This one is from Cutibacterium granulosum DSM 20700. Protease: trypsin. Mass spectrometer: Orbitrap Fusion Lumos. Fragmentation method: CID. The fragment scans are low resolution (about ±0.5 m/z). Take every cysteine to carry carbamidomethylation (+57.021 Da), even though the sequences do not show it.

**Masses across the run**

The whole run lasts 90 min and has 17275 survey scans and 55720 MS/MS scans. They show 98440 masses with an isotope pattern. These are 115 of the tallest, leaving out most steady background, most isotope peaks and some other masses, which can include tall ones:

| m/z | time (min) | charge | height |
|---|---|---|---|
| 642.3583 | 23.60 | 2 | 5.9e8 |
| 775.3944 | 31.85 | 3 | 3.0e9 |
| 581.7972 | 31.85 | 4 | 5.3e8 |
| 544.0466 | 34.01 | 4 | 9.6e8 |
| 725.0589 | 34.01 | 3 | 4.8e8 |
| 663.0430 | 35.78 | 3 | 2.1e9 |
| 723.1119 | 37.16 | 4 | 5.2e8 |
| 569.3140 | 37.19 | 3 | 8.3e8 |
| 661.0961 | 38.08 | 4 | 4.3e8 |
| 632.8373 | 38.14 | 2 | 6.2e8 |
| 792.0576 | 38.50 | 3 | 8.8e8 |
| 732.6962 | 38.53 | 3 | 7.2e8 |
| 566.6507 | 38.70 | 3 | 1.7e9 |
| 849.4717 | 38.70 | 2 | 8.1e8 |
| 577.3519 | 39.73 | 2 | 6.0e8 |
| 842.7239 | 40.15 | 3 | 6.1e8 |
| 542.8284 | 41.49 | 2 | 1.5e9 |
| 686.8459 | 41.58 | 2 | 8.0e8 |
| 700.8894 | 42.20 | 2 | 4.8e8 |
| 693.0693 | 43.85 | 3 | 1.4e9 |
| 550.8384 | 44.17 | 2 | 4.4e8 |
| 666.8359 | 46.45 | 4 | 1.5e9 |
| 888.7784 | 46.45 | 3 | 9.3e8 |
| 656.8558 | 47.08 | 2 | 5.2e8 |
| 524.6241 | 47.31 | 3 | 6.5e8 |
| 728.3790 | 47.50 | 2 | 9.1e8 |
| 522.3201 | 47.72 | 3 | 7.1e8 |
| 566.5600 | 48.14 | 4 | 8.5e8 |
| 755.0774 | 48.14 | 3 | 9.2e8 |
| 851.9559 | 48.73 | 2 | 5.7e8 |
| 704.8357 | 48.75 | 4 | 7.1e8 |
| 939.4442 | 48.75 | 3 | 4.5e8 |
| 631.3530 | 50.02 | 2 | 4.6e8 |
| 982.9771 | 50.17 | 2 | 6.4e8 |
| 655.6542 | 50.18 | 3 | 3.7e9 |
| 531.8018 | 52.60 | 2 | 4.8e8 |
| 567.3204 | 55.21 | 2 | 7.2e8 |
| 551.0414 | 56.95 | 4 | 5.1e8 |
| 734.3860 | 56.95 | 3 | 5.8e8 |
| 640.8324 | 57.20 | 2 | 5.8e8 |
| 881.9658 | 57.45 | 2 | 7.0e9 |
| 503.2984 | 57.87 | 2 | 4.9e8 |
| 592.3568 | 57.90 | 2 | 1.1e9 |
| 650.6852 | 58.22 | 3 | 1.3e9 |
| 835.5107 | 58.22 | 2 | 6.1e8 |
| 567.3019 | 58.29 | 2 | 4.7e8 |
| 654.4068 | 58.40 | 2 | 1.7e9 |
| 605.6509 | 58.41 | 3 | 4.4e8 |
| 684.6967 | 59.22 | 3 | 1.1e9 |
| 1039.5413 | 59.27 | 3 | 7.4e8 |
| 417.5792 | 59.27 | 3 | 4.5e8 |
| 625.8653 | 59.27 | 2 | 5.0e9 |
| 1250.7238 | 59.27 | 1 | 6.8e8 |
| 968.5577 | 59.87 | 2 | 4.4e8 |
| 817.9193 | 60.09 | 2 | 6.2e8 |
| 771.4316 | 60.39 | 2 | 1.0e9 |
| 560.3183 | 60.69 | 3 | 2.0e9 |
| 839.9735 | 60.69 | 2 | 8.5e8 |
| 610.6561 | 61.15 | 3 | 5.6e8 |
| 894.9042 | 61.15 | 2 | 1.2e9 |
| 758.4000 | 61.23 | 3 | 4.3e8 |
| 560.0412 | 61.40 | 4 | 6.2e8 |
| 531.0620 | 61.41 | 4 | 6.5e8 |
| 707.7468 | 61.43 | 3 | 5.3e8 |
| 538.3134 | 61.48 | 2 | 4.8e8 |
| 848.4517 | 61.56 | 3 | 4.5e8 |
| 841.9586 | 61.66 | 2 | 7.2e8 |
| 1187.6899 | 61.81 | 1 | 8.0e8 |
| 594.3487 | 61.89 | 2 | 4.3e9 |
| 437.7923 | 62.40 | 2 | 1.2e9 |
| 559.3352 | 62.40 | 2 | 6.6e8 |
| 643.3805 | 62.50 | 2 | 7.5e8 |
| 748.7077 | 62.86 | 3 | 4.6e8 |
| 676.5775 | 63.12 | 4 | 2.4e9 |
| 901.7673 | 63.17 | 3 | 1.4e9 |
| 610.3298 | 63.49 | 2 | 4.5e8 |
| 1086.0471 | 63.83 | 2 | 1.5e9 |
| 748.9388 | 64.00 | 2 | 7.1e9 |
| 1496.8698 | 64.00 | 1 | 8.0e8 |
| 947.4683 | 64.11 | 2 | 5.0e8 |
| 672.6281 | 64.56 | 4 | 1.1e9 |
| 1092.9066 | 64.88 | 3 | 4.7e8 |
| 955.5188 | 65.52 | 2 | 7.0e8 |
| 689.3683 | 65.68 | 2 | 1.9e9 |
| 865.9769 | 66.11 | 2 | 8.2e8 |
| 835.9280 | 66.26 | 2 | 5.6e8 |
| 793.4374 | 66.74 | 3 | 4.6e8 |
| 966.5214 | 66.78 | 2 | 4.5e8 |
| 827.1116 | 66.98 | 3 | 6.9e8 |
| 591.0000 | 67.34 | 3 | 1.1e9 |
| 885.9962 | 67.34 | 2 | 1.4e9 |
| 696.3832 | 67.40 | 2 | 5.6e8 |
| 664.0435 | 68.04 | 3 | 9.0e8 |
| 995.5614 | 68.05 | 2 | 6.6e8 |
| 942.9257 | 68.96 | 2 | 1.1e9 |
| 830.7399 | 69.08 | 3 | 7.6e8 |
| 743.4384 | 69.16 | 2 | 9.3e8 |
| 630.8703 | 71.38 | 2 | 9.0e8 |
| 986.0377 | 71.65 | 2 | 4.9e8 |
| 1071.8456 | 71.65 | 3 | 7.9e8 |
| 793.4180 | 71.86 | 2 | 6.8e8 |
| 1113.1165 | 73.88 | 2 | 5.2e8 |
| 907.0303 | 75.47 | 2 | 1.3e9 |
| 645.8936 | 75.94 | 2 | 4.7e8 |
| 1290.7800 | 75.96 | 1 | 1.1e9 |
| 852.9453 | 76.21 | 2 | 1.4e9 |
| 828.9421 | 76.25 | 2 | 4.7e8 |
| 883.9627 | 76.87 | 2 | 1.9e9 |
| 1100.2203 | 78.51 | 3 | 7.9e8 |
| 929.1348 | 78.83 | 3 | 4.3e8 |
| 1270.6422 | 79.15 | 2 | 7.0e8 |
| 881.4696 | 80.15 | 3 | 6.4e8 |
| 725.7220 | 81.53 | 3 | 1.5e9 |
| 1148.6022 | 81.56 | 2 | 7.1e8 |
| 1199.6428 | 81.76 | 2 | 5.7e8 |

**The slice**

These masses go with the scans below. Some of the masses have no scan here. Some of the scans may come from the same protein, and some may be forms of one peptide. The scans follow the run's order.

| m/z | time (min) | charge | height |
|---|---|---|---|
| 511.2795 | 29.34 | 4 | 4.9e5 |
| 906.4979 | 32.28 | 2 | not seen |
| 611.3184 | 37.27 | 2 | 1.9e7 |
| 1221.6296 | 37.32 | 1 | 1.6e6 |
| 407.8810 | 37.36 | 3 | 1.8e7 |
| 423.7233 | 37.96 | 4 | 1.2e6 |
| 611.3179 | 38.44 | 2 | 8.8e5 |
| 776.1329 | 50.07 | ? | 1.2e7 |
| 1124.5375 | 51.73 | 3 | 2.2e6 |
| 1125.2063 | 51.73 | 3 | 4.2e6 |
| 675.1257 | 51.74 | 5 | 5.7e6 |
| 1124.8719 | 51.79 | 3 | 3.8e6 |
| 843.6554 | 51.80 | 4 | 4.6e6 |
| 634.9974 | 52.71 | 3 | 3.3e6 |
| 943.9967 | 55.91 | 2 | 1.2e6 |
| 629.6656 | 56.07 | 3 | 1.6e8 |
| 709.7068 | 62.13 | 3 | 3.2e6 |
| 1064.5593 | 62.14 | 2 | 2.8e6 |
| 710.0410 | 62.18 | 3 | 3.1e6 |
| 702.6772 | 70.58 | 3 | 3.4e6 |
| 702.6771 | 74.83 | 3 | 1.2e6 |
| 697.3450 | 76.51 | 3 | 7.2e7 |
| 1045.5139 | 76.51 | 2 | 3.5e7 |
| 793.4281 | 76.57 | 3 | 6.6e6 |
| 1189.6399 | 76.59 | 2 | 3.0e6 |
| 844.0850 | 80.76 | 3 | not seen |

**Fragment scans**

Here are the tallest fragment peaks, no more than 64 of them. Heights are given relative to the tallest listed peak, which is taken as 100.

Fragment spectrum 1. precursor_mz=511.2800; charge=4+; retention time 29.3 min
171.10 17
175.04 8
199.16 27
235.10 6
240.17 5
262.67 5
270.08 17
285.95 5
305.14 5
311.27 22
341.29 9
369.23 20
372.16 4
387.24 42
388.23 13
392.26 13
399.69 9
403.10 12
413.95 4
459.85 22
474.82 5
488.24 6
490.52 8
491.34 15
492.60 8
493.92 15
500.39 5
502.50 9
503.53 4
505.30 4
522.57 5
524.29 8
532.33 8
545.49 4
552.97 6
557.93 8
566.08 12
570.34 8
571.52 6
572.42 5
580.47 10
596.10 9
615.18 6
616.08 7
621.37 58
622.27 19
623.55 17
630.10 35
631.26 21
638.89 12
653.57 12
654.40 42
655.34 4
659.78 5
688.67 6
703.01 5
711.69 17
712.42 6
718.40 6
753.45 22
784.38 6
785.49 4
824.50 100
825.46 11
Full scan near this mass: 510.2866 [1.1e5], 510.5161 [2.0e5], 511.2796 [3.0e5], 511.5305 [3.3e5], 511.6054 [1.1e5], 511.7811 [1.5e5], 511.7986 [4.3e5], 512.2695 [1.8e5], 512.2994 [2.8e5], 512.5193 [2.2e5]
Suggested sequence: KENPPRVPGLAVYPHPDR (prob. 99%)
Source protein: Probable potassium transport system protein Kup (kup, U1GFJ5)
Annotation:
175.04,y1
387.24,y3
524.29,y4
621.37,y5
311.27,y5++
784.38,y6
638.89,y17+++
372.16,b3
459.85,b8++
580.47,b11++
630.10,b12++
711.69,b13++
623.55,b17+++
369.23,y3-H2O
240.17,b2-H2O
388.23,y3 isotope
622.27,y5 isotope

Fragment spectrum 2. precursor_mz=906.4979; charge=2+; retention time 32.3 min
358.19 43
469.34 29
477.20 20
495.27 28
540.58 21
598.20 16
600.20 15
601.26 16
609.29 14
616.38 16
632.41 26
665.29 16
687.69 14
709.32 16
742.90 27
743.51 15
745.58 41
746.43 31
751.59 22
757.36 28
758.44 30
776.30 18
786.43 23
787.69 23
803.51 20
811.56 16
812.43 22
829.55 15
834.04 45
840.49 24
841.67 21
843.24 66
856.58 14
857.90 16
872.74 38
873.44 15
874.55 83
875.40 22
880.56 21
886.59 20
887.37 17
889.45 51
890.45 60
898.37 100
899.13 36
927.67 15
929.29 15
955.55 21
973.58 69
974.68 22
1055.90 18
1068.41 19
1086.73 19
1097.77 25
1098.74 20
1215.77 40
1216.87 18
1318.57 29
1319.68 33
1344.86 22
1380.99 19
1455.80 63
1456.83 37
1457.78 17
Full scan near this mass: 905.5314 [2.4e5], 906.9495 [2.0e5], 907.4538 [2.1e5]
Suggested sequence: KPVQYVLVQCGAPQPK (prob. 90%)
Source protein: ABC transporter substrate-binding protein (H641_03445, U1GGM5)
Annotation:
469.34,y4
540.58,y5
757.36,y7
1097.77,y10
616.38,b5
927.67,b8
1215.77,b10
811.56,b7-NH3
898.37,precursor-NH3++
1098.74,y10 isotope
1216.87,b10 isotope

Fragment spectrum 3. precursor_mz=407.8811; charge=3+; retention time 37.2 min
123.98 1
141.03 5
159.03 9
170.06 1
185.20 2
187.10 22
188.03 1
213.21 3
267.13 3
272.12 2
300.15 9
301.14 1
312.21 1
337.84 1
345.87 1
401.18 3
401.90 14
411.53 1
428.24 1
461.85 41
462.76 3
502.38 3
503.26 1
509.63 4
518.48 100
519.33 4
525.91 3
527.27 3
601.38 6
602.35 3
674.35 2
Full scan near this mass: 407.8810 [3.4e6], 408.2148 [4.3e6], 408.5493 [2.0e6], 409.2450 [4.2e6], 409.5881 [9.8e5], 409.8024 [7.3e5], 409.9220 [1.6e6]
Suggested sequence: GEITFFVHSGK (prob. 99%)
Source protein: NADH-quinone oxidoreductase subunit C (nuoC, A0A9X5LVH8)
Annotation:
527.27,y5
674.35,y6
461.85,y8++
518.48,y9++
187.10,b2
300.15,b3
401.18,b4
159.03,a2
272.12,a3
401.90,precursor-H2O+++

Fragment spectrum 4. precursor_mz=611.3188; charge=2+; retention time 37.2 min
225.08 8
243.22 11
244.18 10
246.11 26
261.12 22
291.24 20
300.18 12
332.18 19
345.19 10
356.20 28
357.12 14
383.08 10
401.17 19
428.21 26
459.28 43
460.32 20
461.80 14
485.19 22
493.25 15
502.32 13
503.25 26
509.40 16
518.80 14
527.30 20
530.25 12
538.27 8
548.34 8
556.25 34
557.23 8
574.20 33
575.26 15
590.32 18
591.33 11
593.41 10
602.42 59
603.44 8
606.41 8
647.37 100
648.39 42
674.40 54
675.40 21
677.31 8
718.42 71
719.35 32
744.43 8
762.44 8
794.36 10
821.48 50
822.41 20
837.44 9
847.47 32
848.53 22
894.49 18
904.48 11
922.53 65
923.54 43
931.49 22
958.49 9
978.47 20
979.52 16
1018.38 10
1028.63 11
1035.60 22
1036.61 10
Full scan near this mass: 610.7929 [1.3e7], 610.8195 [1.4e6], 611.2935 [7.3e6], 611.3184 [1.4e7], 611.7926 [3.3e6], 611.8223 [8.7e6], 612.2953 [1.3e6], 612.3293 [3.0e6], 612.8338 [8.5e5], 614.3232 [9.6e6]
The same neutral mass as scan 3, in a different charge state and at about the same time. Shared peaks include that scan's b3, b4, y5, y6 and y8++.
Suggested sequence: GEITFFVHSGK (prob. 99%)
Source protein: NADH-quinone oxidoreductase subunit C (nuoC, A0A9X5LVH8)
Annotation:
291.24,y3
428.21,y4
527.30,y5
674.40,y6
821.48,y7
922.53,y8
461.80,y8++
1035.60,y9
300.18,b3
401.17,b4
548.34,b5
794.36,b7
931.49,b8
538.27,b10++
904.48,y8-H2O
530.25,b5-H2O
677.31,b6-H2O
602.42,precursor-H2O++
675.40,y6 isotope
822.41,y7 isotope
923.54,y8 isotope
1036.61,y9 isotope

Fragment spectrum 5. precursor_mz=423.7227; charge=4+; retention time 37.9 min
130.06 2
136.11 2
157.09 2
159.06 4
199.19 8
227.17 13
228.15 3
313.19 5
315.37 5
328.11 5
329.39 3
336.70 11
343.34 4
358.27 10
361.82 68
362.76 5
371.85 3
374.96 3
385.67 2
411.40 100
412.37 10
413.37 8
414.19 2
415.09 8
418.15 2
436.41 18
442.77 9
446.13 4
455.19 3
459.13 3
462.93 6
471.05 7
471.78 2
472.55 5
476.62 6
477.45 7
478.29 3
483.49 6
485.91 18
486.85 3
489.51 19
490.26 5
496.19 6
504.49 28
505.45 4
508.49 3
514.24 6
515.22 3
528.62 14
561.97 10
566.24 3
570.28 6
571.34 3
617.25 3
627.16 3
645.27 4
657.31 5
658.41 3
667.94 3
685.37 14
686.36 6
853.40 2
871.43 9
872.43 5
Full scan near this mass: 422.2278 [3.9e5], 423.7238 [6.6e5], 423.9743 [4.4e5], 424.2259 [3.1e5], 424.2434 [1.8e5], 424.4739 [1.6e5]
Suggested sequence: ILMPDDWVGHPQRK (prob. 99%)
Source protein: NADH-quinone oxidoreductase subunit C (nuoC, A0A9X5LVH8)
Annotation:
361.82,y6++
411.40,y7++
504.49,y8++
336.70,y8+++
561.97,y9++
667.94,y11++
489.51,y12+++
227.17,b2
358.27,b3
570.28,b5
685.37,b6
871.43,b7
436.41,b7++
485.91,b8++
514.24,b9++
853.40,b7-H2O
199.19,a2
159.06,W immonium
571.34,b5 isotope
872.43,b7 isotope

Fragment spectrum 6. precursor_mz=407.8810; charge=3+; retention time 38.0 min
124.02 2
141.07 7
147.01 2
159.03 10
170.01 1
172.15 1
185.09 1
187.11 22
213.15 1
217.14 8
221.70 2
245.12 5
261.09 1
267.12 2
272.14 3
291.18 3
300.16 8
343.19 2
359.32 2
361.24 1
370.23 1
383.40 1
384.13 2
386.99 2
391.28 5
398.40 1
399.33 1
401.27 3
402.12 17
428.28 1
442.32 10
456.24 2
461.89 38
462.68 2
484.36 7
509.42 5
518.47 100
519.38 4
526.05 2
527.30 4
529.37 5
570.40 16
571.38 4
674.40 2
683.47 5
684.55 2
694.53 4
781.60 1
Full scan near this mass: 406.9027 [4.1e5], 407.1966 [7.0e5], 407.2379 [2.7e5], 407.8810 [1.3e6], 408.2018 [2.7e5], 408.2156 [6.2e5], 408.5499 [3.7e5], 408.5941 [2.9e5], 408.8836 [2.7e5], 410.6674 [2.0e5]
Same precursor as scan 3. Recurring here: scan 3's b2, b3, b4, y5, y6, y8++ and y9++.
Suggested sequence: GEITFFVHSGK (prob. 99%)
Source protein: NADH-quinone oxidoreductase subunit C (nuoC, A0A9X5LVH8)
Annotation:
291.18,y3
527.30,y5
674.40,y6
461.89,y8++
518.47,y9++
187.11,b2
300.16,b3
401.27,b4
529.37,b10-H2O++
159.03,a2
272.14,a3
402.12,precursor-H2O+++

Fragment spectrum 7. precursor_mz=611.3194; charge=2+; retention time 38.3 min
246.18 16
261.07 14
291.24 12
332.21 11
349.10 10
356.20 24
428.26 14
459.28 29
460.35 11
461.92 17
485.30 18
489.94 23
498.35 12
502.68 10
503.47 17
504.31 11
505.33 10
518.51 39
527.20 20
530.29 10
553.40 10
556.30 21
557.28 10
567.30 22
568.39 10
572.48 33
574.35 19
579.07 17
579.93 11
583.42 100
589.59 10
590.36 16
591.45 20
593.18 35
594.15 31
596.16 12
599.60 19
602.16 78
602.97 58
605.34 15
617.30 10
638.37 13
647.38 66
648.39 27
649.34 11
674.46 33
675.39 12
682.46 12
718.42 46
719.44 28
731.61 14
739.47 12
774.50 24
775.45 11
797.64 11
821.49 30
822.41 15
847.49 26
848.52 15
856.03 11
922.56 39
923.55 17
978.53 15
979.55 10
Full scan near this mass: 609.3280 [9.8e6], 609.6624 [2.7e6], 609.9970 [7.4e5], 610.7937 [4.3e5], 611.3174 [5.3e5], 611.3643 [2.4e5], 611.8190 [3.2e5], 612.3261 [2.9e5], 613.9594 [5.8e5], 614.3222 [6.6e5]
The same precursor as scan 4. Recurring here: scan 4's y3, y4, y5, y6, y7, y8 and y8++.
Suggested sequence: GEITFFVHSGK (prob. 99%)
Source protein: NADH-quinone oxidoreductase subunit C (nuoC, A0A9X5LVH8)
Annotation:
291.24,y3
428.26,y4
527.20,y5
674.46,y6
821.49,y7
922.56,y8
461.92,y8++
518.51,y9++
530.29,b5-H2O
602.16,precursor-H2O++
675.39,y6 isotope
822.41,y7 isotope
923.55,y8 isotope

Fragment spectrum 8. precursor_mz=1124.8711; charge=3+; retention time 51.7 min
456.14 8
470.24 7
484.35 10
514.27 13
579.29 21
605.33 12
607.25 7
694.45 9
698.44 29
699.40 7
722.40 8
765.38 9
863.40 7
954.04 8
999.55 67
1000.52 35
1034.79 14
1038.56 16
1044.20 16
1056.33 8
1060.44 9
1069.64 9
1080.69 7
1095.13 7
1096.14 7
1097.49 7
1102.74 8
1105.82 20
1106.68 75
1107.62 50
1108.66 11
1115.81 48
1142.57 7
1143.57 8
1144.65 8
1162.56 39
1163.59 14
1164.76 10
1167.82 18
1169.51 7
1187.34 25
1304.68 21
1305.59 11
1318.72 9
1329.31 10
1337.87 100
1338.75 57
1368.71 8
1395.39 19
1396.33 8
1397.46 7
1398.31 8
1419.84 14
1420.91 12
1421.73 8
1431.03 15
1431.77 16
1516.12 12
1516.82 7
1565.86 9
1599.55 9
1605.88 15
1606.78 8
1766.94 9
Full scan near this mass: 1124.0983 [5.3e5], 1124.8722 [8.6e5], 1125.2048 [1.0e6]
Suggested sequence: LEVGLADPQDEHPHIDSVTGVYPHADFQER picked at isotope +1 (prob. 60%) or LEVGLADPQ[+0.9840]DEHPHIDSVTGVYPHADFQER (prob. 40%)
Source protein: NADH-quinone oxidoreductase subunit C (nuoC, A0A9X5LVH8)
Annotation for the first candidate:
579.29,y4
694.45,y5
765.38,y6
999.55,y8
1162.56,y9
1318.72,y11
1419.84,y12
1605.88,y14
1034.79,y18++
1167.82,y20++
1337.87,y23++
1395.39,y24++
1431.03,y25++
1516.12,y27++
1044.20,y28+++
698.44,b7
1038.56,b10
1304.68,b12
1766.94,b16
1056.33,b20++
1105.82,b21++
1187.34,b22++
1599.55,b29++
484.35,a5
699.40,b7 isotope
1000.52,y8 isotope
1163.59,y9 isotope
1305.59,b12 isotope
1420.91,y12 isotope
1606.78,y14 isotope

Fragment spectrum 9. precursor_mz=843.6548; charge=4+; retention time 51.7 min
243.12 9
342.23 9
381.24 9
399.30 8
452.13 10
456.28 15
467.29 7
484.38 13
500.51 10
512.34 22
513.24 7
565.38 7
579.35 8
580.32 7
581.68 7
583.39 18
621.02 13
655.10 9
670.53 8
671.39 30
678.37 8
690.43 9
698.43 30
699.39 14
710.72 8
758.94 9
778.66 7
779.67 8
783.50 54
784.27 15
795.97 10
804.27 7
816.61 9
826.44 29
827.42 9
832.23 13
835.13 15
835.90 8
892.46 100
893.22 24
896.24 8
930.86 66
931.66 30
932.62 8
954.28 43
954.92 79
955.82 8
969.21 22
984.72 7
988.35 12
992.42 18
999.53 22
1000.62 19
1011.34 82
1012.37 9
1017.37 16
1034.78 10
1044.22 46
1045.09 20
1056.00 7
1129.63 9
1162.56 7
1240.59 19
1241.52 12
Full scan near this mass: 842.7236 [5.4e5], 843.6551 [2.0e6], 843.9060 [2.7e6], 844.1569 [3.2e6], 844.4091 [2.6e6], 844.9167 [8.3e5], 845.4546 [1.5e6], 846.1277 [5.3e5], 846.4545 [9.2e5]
Suggested sequence: LEVGLADPQDEHPHIDSVTGVYPHADFQER (prob. 99%)
Source protein: NADH-quinone oxidoreductase subunit C (nuoC, A0A9X5LVH8)
Annotation:
579.35,y4
999.53,y8
500.51,y8++
1162.56,y9
581.68,y9++
710.72,y12++
1034.78,y18++
690.43,y18+++
892.46,y23+++
930.86,y24+++
954.28,y25+++
1044.22,y28+++
243.12,b2
342.23,b3
399.30,b4
512.34,b5
583.39,b6
698.43,b7
826.44,b15++
1056.00,b20++
381.24,b4-H2O
565.38,b6-H2O
484.38,a5
513.24,b5 isotope
699.39,b7 isotope

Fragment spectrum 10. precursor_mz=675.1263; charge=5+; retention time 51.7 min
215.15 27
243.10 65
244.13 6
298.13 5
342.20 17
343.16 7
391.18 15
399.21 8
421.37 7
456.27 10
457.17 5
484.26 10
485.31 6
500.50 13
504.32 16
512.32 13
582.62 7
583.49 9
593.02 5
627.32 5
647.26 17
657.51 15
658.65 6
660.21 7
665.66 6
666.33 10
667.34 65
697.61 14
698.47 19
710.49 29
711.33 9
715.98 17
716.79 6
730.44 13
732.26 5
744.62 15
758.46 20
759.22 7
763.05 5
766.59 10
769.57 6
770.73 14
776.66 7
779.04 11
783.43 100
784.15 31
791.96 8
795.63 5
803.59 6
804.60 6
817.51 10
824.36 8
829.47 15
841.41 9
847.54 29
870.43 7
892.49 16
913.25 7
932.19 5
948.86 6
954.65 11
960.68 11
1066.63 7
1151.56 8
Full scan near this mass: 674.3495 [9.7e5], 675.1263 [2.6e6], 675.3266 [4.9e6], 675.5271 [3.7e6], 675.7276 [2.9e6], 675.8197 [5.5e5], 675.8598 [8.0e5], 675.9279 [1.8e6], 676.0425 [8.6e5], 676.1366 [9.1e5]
The same neutral mass as scan 9, at another charge and at about the same time. Recurring here: scan 9's b2, b3, b4, b5, b6, b7, y8++ and y12++.
Suggested sequence: LEVGLADPQDEHPHIDSVTGVYPHADFQER (prob. 99%)
Source protein: NADH-quinone oxidoreductase subunit C (nuoC, A0A9X5LVH8)
Annotation:
500.50,y8++
710.49,y12++
803.59,y14++
779.04,y20+++
243.10,b2
342.20,b3
399.21,b4
512.32,b5
583.49,b6
698.47,b7
791.96,b22+++
215.15,a2
484.26,a5
817.51,b15-H2O++ or y21+++

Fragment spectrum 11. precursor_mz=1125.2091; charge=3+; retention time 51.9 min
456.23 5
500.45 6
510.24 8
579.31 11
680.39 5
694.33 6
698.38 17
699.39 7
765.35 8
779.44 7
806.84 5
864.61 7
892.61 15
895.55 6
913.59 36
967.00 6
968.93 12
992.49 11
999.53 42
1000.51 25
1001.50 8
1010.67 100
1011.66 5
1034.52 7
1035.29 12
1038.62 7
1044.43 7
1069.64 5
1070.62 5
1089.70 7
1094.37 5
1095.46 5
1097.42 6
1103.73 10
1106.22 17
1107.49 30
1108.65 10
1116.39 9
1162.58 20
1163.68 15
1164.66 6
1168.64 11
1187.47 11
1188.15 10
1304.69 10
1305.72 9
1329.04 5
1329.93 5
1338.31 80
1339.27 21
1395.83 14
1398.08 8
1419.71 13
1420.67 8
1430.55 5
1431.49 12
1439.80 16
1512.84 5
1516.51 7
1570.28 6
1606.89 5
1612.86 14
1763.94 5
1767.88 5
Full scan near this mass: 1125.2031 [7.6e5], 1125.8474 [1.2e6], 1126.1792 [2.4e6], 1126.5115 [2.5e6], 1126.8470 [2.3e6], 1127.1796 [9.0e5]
Suggested sequence: LEVGLADPQ[+0.9840]DEHPHIDSVTGVYPHADFQER picked at isotope +1 (prob. 85%)
Source protein: NADH-quinone oxidoreductase subunit C (nuoC, A0A9X5LVH8)
Annotation:
579.31,y4
694.33,y5
765.35,y6
999.53,y8
500.45,y8++
1162.58,y9
1419.71,y12
1034.52,y18++
1338.31,y23++
892.61,y23+++
1395.83,y24++
1431.49,y25++
992.49,y26+++
1516.51,y27++
698.38,b7
1168.64,b11
1767.88,b16
1106.22,b21++
1187.47,b22++
1304.69,b24++
680.39,b7-H2O
968.93,b18-H2O++ or b18-NH3++
699.39,b7 isotope
1000.51,y8 isotope
1163.68,y9 isotope
1420.67,y12 isotope

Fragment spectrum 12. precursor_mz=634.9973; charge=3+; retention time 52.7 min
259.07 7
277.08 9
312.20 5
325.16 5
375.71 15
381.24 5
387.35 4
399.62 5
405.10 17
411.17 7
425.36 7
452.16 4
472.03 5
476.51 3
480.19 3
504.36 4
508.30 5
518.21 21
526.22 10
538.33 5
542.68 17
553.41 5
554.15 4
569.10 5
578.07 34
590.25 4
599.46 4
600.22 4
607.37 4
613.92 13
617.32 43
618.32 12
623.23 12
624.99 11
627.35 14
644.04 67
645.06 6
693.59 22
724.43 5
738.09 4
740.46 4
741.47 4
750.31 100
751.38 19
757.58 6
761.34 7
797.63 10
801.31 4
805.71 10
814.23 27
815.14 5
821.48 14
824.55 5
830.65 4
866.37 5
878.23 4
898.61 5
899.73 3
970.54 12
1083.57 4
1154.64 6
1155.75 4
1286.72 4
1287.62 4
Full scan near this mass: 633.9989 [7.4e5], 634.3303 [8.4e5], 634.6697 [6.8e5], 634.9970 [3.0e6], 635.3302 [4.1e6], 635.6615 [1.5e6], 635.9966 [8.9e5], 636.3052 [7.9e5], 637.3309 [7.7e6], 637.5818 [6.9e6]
Suggested sequence: M[+15.9949]EQLVPGFSTGLTTIHR (prob. 99%)
Source protein: NADH-quinone oxidoreductase subunit C (nuoC, A0A9X5LVH8)
Annotation:
312.20,y2
425.36,y3
526.22,y4
627.35,y5
740.46,y6
797.63,y7
898.61,y8
1286.72,y12
644.04,y12++
693.59,y13++
750.31,y14++
814.23,y15++
277.08,b2
405.10,b3
518.21,b4
617.32,b5
508.30,y4-H2O
259.07,b2-H2O
600.22,b5-NH3
618.32,b5 isotope
899.73,y8 isotope
1287.62,y12 isotope

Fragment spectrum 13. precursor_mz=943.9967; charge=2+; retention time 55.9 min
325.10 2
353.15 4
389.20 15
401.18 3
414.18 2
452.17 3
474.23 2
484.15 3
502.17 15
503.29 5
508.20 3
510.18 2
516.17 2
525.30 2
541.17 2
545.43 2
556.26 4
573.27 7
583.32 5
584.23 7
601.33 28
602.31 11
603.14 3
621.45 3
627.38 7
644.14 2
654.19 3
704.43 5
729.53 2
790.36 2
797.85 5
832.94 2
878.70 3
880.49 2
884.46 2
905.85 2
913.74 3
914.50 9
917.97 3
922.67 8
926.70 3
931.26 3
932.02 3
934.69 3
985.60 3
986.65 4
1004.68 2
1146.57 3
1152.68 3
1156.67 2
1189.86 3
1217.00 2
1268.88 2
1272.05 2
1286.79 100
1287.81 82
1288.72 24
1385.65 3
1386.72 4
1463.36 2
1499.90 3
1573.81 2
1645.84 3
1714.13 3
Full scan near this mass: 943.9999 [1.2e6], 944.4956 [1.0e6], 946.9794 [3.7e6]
Against scan 12, the neutral mass is about 15.99 Da lighter. Shared peaks include scan 12's y5 and y12. Moved by the same mass: scan 12's b3 to 389.20, b4 to 502.17, b5 to 601.33.
Suggested sequence: MEQLVPGFSTGLTTIHR (prob. 99%)
Source protein: NADH-quinone oxidoreductase subunit C (nuoC, A0A9X5LVH8)
Annotation:
627.38,y5
985.60,y9
1286.79,y12
878.70,y16++
389.20,b3
502.17,b4
601.33,b5
880.49,y8-H2O
583.32,b5-H2O
584.23,b5-NH3
884.46,b8-H2O
474.23,a4
573.27,a5
503.29,b4 isotope
602.31,b5 isotope
1287.81,y12 isotope

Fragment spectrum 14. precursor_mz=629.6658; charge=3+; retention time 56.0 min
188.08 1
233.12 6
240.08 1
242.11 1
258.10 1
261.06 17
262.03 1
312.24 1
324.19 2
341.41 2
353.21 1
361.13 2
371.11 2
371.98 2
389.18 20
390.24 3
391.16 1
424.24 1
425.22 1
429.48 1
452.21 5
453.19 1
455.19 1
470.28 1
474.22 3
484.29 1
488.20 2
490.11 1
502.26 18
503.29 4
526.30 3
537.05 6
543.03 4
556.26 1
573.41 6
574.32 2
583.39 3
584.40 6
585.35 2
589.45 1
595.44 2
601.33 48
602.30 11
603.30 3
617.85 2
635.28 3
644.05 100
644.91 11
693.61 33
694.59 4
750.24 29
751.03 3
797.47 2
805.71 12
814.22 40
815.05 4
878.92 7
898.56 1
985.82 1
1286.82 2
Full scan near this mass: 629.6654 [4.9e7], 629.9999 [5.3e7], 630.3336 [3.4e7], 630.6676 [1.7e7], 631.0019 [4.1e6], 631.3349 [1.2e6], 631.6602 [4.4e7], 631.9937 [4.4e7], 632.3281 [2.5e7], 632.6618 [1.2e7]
Same neutral mass as scan 13, in a different charge state and at about the same time. Recurring here: that scan's b3, b4, b5 and y16++.
Suggested sequence: MEQLVPGFSTGLTTIHR (prob. 99%)
Source protein: NADH-quinone oxidoreductase subunit C (nuoC, A0A9X5LVH8)
Annotation:
526.30,y4
797.47,y7
644.05,y12++
693.61,y13++
750.24,y14++
814.22,y15++
543.03,y15+++
878.92,y16++
261.06,b2
389.18,b3
502.26,b4
601.33,b5
583.39,b5-H2O
584.40,b5-NH3
233.12,a2
361.13,a3
474.22,a4
573.41,a5
390.24,b3 isotope
503.29,b4 isotope
585.35,b5-NH3 isotope
602.30,b5 isotope

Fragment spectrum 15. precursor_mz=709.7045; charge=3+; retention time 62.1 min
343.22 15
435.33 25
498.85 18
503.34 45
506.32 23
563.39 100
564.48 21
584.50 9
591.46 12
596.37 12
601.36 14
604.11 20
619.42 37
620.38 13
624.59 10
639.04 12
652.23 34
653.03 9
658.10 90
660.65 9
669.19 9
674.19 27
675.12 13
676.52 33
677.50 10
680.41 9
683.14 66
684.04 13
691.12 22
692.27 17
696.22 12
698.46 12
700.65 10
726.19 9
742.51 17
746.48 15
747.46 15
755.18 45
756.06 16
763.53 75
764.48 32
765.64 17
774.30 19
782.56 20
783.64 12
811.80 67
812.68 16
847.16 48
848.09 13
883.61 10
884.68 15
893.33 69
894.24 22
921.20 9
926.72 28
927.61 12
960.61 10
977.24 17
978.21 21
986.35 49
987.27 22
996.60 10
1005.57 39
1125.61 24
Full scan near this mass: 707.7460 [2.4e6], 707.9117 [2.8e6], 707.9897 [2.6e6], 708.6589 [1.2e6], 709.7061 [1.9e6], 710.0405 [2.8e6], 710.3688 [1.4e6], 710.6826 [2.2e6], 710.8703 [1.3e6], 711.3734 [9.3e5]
Suggested sequence: GVWYIKPNENYSIQFLR (prob. 99%)
Source protein: ABC transporter substrate-binding protein (H641_03445, U1GGM5)
Annotation:
435.33,y3
563.39,y4
676.52,y5
763.53,y6
926.72,y7
755.18,y12++
811.80,y13++
893.33,y14++
986.35,y15++
658.10,y15+++
343.22,b3
506.32,b4
619.42,b5
683.14,b11++
847.16,b14++
601.36,b10++ or b5-H2O
691.12,y11++ or y16+++
977.24,b16++ or y15-H2O++
564.48,y4 isotope
620.38,b5 isotope
677.50,y5 isotope
764.48,y6 isotope
927.61,y7 isotope

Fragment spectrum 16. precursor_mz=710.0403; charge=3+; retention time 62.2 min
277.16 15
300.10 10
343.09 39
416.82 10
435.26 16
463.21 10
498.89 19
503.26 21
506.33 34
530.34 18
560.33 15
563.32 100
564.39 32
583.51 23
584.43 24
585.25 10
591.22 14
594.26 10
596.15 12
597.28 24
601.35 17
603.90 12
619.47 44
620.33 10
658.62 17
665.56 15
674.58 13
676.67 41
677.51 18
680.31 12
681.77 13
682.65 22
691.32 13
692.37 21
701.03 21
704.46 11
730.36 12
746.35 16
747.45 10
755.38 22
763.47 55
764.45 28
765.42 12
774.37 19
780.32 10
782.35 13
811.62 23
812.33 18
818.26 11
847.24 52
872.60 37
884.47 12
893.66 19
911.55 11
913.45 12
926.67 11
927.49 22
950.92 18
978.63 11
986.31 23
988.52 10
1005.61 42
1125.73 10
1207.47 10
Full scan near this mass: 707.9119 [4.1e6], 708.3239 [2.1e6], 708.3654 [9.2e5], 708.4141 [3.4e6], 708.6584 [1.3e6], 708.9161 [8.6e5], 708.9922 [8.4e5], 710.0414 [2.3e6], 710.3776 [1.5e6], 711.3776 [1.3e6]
Suggested sequence: GVWYIKPNENYSIQFLR picked at isotope +1 (prob. 70%) or GVWYIKPN[+0.9840]ENYSIQFLR (prob. 20%)
Source protein: ABC transporter substrate-binding protein (H641_03445, U1GGM5)
Annotation for the first candidate:
435.26,y3
563.32,y4
676.67,y5
763.47,y6
926.67,y7
755.38,y12++
811.62,y13++
986.31,y15++
343.09,b3
506.33,b4
619.47,b5
847.24,b14++
730.36,b6-NH3
601.35,b10++ or b5-H2O
564.39,y4 isotope
620.33,b5 isotope
677.51,y5 isotope
764.45,y6 isotope

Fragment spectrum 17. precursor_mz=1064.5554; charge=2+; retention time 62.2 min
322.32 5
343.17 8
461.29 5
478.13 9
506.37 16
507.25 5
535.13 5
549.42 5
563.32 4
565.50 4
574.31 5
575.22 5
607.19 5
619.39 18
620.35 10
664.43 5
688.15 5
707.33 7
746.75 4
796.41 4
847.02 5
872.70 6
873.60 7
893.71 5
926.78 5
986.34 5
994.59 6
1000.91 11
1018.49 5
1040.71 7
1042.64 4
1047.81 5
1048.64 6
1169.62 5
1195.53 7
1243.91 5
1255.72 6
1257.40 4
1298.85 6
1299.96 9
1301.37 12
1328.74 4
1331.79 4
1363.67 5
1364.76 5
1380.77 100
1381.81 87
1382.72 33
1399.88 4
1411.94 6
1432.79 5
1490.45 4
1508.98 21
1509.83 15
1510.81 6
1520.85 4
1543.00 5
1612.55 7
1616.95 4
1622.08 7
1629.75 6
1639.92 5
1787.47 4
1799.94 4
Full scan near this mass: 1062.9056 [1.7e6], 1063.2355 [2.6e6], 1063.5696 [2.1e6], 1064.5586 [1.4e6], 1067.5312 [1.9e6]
Suggested sequence: GVWYIKPNENYSIQFLR picked at isotope +1 (prob. 90%) or GVWYIKPN[+0.9840]ENYSIQFLR (prob. 5%)
Source protein: ABC transporter substrate-binding protein (H641_03445, U1GGM5)
Annotation for the first candidate:
563.32,y4
926.78,y7
1040.71,y8
1169.62,y9
1380.77,y11
1508.98,y12
1622.08,y13
986.34,y15++
343.17,b3
506.37,b4
619.39,b5
1364.76,b11
478.13,a4
507.25,b4 isotope
1381.81,y11 isotope
1509.83,y12 isotope

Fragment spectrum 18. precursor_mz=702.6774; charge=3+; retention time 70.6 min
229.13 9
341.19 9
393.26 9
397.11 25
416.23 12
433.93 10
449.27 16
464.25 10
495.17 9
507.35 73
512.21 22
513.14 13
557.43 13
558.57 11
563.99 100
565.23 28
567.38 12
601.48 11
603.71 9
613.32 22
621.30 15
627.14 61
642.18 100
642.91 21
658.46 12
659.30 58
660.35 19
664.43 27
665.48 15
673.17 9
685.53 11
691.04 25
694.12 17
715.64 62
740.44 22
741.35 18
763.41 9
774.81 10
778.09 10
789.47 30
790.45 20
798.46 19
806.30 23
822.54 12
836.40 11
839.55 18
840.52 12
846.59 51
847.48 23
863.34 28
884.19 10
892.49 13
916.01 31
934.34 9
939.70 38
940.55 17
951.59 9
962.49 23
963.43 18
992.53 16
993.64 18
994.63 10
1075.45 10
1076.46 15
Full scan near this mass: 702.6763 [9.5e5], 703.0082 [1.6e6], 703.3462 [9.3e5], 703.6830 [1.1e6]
Suggested sequence: EVWDM[+15.9949]FGVIFDGHPALTR (prob. 99%)
Source protein: NADH-quinone oxidoreductase subunit C (nuoC, A0A9X5LVH8)
Annotation:
557.43,y5
433.93,y8++
507.35,y9++
563.99,y10++
613.32,y11++
642.18,y12++
715.64,y13++
846.59,y15++
939.70,y16++
229.13,b2
916.01,b16++
397.11,b3-H2O
512.21,b4-H2O
659.30,b5-H2O
806.30,b6-H2O
863.34,b7-H2O
962.49,b8-H2O
660.35,b5-H2O isotope
963.43,b8-H2O isotope

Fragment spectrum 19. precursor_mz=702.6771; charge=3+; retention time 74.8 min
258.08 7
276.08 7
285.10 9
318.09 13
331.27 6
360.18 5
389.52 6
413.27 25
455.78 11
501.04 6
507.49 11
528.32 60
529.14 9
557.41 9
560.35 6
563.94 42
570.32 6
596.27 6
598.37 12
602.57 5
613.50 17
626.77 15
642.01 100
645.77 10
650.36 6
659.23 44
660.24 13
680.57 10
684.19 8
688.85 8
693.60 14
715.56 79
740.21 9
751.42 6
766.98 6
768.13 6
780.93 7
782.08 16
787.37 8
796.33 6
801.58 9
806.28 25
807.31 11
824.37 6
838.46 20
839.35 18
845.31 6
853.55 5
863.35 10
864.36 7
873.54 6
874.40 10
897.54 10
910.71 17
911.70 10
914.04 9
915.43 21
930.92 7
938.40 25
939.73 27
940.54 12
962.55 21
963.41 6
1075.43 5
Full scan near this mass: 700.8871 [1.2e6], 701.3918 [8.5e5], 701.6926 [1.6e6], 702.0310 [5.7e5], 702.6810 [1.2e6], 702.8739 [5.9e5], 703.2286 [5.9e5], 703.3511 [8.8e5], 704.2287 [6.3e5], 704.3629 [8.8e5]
The same precursor as scan 18, but 4 min later. A modification may sit on another residue here, which would move the fragments between the two sites. The peaks in common include scan 18's y5, y9++, y10++, y11++, y12++, y13++ and y16++.
Suggested sequence: EVW[+15.9949]DMFGVIFDGHPALTR (prob. 95%)
Source protein: NADH-quinone oxidoreductase subunit C (nuoC, A0A9X5LVH8)
Annotation:
276.08,y2
557.41,y5
751.42,y7
507.49,y9++
563.94,y10++
613.50,y11++
642.01,y12++
715.56,y13++
780.93,y14++
838.46,y15++
939.73,y16++
626.77,y16+++
824.37,b6
258.08,y2-H2O
413.27,b3-H2O
528.32,b4-H2O
659.23,b5-H2O
806.28,b6-H2O
863.35,b7-H2O
1075.43,b9-H2O
796.33,a6
529.14,b4-H2O isotope
660.24,b5-H2O isotope
807.31,b6-H2O isotope
864.36,b7-H2O isotope

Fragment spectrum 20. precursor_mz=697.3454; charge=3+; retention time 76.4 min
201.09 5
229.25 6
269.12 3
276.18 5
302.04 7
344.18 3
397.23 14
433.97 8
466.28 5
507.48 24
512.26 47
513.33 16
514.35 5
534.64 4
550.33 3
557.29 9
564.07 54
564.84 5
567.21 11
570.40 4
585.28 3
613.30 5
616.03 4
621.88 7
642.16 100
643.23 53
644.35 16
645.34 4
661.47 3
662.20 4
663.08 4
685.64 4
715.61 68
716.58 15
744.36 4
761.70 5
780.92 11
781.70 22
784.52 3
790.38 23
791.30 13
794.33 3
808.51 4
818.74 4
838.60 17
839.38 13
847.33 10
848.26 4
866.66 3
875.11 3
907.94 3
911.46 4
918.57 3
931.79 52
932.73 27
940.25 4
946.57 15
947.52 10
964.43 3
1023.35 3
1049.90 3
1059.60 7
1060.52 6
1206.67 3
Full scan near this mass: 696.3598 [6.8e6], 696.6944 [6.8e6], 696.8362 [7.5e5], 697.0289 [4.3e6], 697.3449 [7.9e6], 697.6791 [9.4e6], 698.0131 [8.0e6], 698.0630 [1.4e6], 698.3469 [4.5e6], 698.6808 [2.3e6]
Against scan 19, the neutral mass is about 16.00 Da lighter. Recurring here: scan 19's y2, y5, y9++, y10++, y12++, y13++, y14++ and y15++. Shifted by that mass, divided by the ion's charge: that scan's b6 to 808.51, y16++ to 931.79.
Suggested sequence: EVWDMFGVIFDGHPALTR (prob. 99%)
Source protein: NADH-quinone oxidoreductase subunit C (nuoC, A0A9X5LVH8)
Annotation:
276.18,y2
557.29,y5
433.97,y8++
507.48,y9++
564.07,y10++
642.16,y12++
715.61,y13++
780.92,y14++
838.60,y15++
931.79,y16++
229.25,b2
808.51,b6
964.43,b8
907.94,b16++
397.23,b3-H2O
512.26,b4-H2O
790.38,b6-H2O
847.33,b7-H2O
946.57,b8-H2O
1206.67,b10-H2O
201.09,a2
513.33,b4-H2O isotope
791.30,b6-H2O isotope
848.26,b7-H2O isotope
947.52,b8-H2O isotope

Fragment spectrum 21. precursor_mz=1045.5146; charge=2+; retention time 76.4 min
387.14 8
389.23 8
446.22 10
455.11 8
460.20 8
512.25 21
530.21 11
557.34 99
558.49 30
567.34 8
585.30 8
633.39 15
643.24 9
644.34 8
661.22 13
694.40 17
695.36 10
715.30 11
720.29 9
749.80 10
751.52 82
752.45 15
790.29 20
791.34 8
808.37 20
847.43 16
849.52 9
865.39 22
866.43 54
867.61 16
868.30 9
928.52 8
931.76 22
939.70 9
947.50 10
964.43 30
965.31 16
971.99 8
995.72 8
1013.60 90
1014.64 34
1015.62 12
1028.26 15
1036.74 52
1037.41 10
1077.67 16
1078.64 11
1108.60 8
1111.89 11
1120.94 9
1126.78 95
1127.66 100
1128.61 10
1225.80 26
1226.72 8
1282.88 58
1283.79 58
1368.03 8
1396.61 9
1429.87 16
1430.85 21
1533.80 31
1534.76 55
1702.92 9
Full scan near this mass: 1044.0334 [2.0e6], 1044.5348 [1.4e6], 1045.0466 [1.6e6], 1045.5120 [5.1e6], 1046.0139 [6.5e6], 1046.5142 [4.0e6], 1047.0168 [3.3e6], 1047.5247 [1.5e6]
Same neutral mass as scan 20, at another charge and at about the same time. The peaks in common include that scan's b6, b8, y5 and y16++.
Suggested sequence: EVWDMFGVIFDGHPALTR (prob. 99%)
Source protein: NADH-quinone oxidoreductase subunit C (nuoC, A0A9X5LVH8)
Annotation:
389.23,y3
460.20,y4
557.34,y5
694.40,y6
751.52,y7
866.43,y8
1013.60,y9
1126.78,y10
1225.80,y11
1282.88,y12
1429.87,y13
931.76,y16++
530.21,b4
661.22,b5
808.37,b6
865.39,b7
964.43,b8
1077.67,b9
1396.61,b12
1533.80,b13
849.52,y8-NH3
995.72,y9-H2O
1108.60,y10-H2O
512.25,b4-H2O
643.24,b5-H2O
790.29,b6-H2O
847.43,b7-H2O
387.14,a3
633.39,a5
1036.74,precursor-H2O++
1037.41,precursor-NH3++
558.49,y5 isotope
695.36,y6 isotope
752.45,y7 isotope
791.34,b6-H2O isotope
867.61,y8 isotope
965.31,b8 isotope
1014.64,y9 isotope
1078.64,b9 isotope
1226.72,y11 isotope
1283.79,y12 isotope

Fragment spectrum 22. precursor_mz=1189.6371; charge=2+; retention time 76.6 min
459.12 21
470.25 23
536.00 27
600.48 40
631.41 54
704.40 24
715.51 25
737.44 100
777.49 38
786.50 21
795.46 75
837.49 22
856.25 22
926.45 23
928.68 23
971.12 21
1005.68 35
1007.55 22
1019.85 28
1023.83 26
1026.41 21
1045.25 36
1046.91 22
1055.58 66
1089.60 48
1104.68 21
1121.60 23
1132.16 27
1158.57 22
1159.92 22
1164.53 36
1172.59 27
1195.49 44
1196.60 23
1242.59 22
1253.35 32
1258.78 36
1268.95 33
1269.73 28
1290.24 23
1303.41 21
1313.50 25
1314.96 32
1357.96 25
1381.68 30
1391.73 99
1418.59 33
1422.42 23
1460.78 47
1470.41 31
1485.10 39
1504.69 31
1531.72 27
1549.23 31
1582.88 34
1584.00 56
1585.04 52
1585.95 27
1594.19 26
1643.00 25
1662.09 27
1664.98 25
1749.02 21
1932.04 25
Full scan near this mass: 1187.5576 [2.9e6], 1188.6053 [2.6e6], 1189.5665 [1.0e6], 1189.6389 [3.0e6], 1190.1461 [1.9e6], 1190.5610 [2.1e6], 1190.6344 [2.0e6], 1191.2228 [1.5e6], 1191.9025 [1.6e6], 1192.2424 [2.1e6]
Suggested sequence: LAALRPDLFIFNLVSGSDNTSK (prob. 90%)
Source protein: ABC transporter substrate-binding protein (H641_03445, U1GGM5)
Annotation:
795.46,y8
1007.55,y10
1121.60,y11
1268.95,y12
1381.68,y13
1005.68,y18++
737.44,b7
1485.10,b13
1584.00,b14
1104.68,y11-NH3
1585.04,b14 isotope

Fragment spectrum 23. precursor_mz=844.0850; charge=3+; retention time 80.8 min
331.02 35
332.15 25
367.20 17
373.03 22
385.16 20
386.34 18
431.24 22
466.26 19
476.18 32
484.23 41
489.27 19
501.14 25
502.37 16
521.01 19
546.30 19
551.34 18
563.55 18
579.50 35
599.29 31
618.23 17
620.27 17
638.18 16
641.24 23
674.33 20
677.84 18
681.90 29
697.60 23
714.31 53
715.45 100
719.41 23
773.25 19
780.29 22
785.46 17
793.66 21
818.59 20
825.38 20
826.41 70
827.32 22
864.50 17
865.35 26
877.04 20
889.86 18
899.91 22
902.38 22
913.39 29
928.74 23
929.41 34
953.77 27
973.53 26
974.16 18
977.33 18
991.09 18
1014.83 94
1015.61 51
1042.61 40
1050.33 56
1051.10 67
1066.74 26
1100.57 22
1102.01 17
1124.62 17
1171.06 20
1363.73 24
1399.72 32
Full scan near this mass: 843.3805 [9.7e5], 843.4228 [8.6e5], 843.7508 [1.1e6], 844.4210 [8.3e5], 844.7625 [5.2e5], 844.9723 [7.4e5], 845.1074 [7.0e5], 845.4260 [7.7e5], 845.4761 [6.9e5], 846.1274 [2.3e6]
Suggested sequence: not identified

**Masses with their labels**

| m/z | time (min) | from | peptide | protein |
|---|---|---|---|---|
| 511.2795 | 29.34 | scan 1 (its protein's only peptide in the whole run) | KENPPRVPGLAVYPHPDR | kup (rests on one peptide) |
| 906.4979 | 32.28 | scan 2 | KPVQYVLVQCGAPQPK | ABC transporter substrate-binding protein (U1GGM5) |
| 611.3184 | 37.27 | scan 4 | GEITFFVHSGK | nuoC |
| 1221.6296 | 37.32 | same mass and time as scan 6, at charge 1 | GEITFFVHSGK | nuoC |
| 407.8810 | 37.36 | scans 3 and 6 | GEITFFVHSGK | nuoC |
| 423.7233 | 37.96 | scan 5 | ILMPDDWVGHPQRK | nuoC |
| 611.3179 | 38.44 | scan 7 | GEITFFVHSGK | nuoC |
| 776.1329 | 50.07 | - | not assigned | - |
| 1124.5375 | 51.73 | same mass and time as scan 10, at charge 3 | LEVGLADPQDEHPHIDSVTGVYPHADFQER | nuoC |
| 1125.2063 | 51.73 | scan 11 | LEVGLADPQ[+0.9840]DEHPHIDSVTGVYPHADFQER picked at isotope +1 | nuoC |
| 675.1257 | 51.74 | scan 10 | LEVGLADPQDEHPHIDSVTGVYPHADFQER | nuoC |
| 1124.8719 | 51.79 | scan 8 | LEVGLADPQDEHPHIDSVTGVYPHADFQER picked at isotope +1 (uncertain) | nuoC |
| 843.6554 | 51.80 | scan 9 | LEVGLADPQDEHPHIDSVTGVYPHADFQER | nuoC |
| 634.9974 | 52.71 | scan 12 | M[+15.9949]EQLVPGFSTGLTTIHR | nuoC |
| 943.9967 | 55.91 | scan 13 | MEQLVPGFSTGLTTIHR | nuoC |
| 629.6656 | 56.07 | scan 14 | MEQLVPGFSTGLTTIHR | nuoC |
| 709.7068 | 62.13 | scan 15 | GVWYIKPNENYSIQFLR | ABC transporter substrate-binding protein (U1GGM5) |
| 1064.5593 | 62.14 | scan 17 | GVWYIKPNENYSIQFLR picked at isotope +1 | ABC transporter substrate-binding protein (U1GGM5) |
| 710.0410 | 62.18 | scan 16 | GVWYIKPNENYSIQFLR picked at isotope +1 (uncertain) | ABC transporter substrate-binding protein (U1GGM5) |
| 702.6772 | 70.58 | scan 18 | EVWDM[+15.9949]FGVIFDGHPALTR | nuoC |
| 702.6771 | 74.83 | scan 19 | EVW[+15.9949]DMFGVIFDGHPALTR | nuoC |
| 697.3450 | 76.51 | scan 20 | EVWDMFGVIFDGHPALTR | nuoC |
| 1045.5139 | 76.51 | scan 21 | EVWDMFGVIFDGHPALTR | nuoC |
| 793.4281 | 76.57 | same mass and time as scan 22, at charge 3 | LAALRPDLFIFNLVSGSDNTSK | ABC transporter substrate-binding protein (U1GGM5) |
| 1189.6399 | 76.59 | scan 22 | LAALRPDLFIFNLVSGSDNTSK | ABC transporter substrate-binding protein (U1GGM5) |
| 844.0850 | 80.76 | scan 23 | not assigned | - |

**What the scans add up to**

- Scans 2, 15, 16, 17 and 22: 3 peptides of ABC transporter substrate-binding protein (H641_03445, U1GGM5). These scans cover residues 90-105, 183-204 and 281-297 of its 414 residues.
- Scans 3, 4, 5, 6, 7, 8, 9, 10, 11, 12, 13, 14, 18, 19, 20 and 21: 5 peptides of NADH-quinone oxidoreductase subunit C (nuoC, A0A9X5LVH8). These scans cover residues 73-100 and 152-213 of its 239 residues.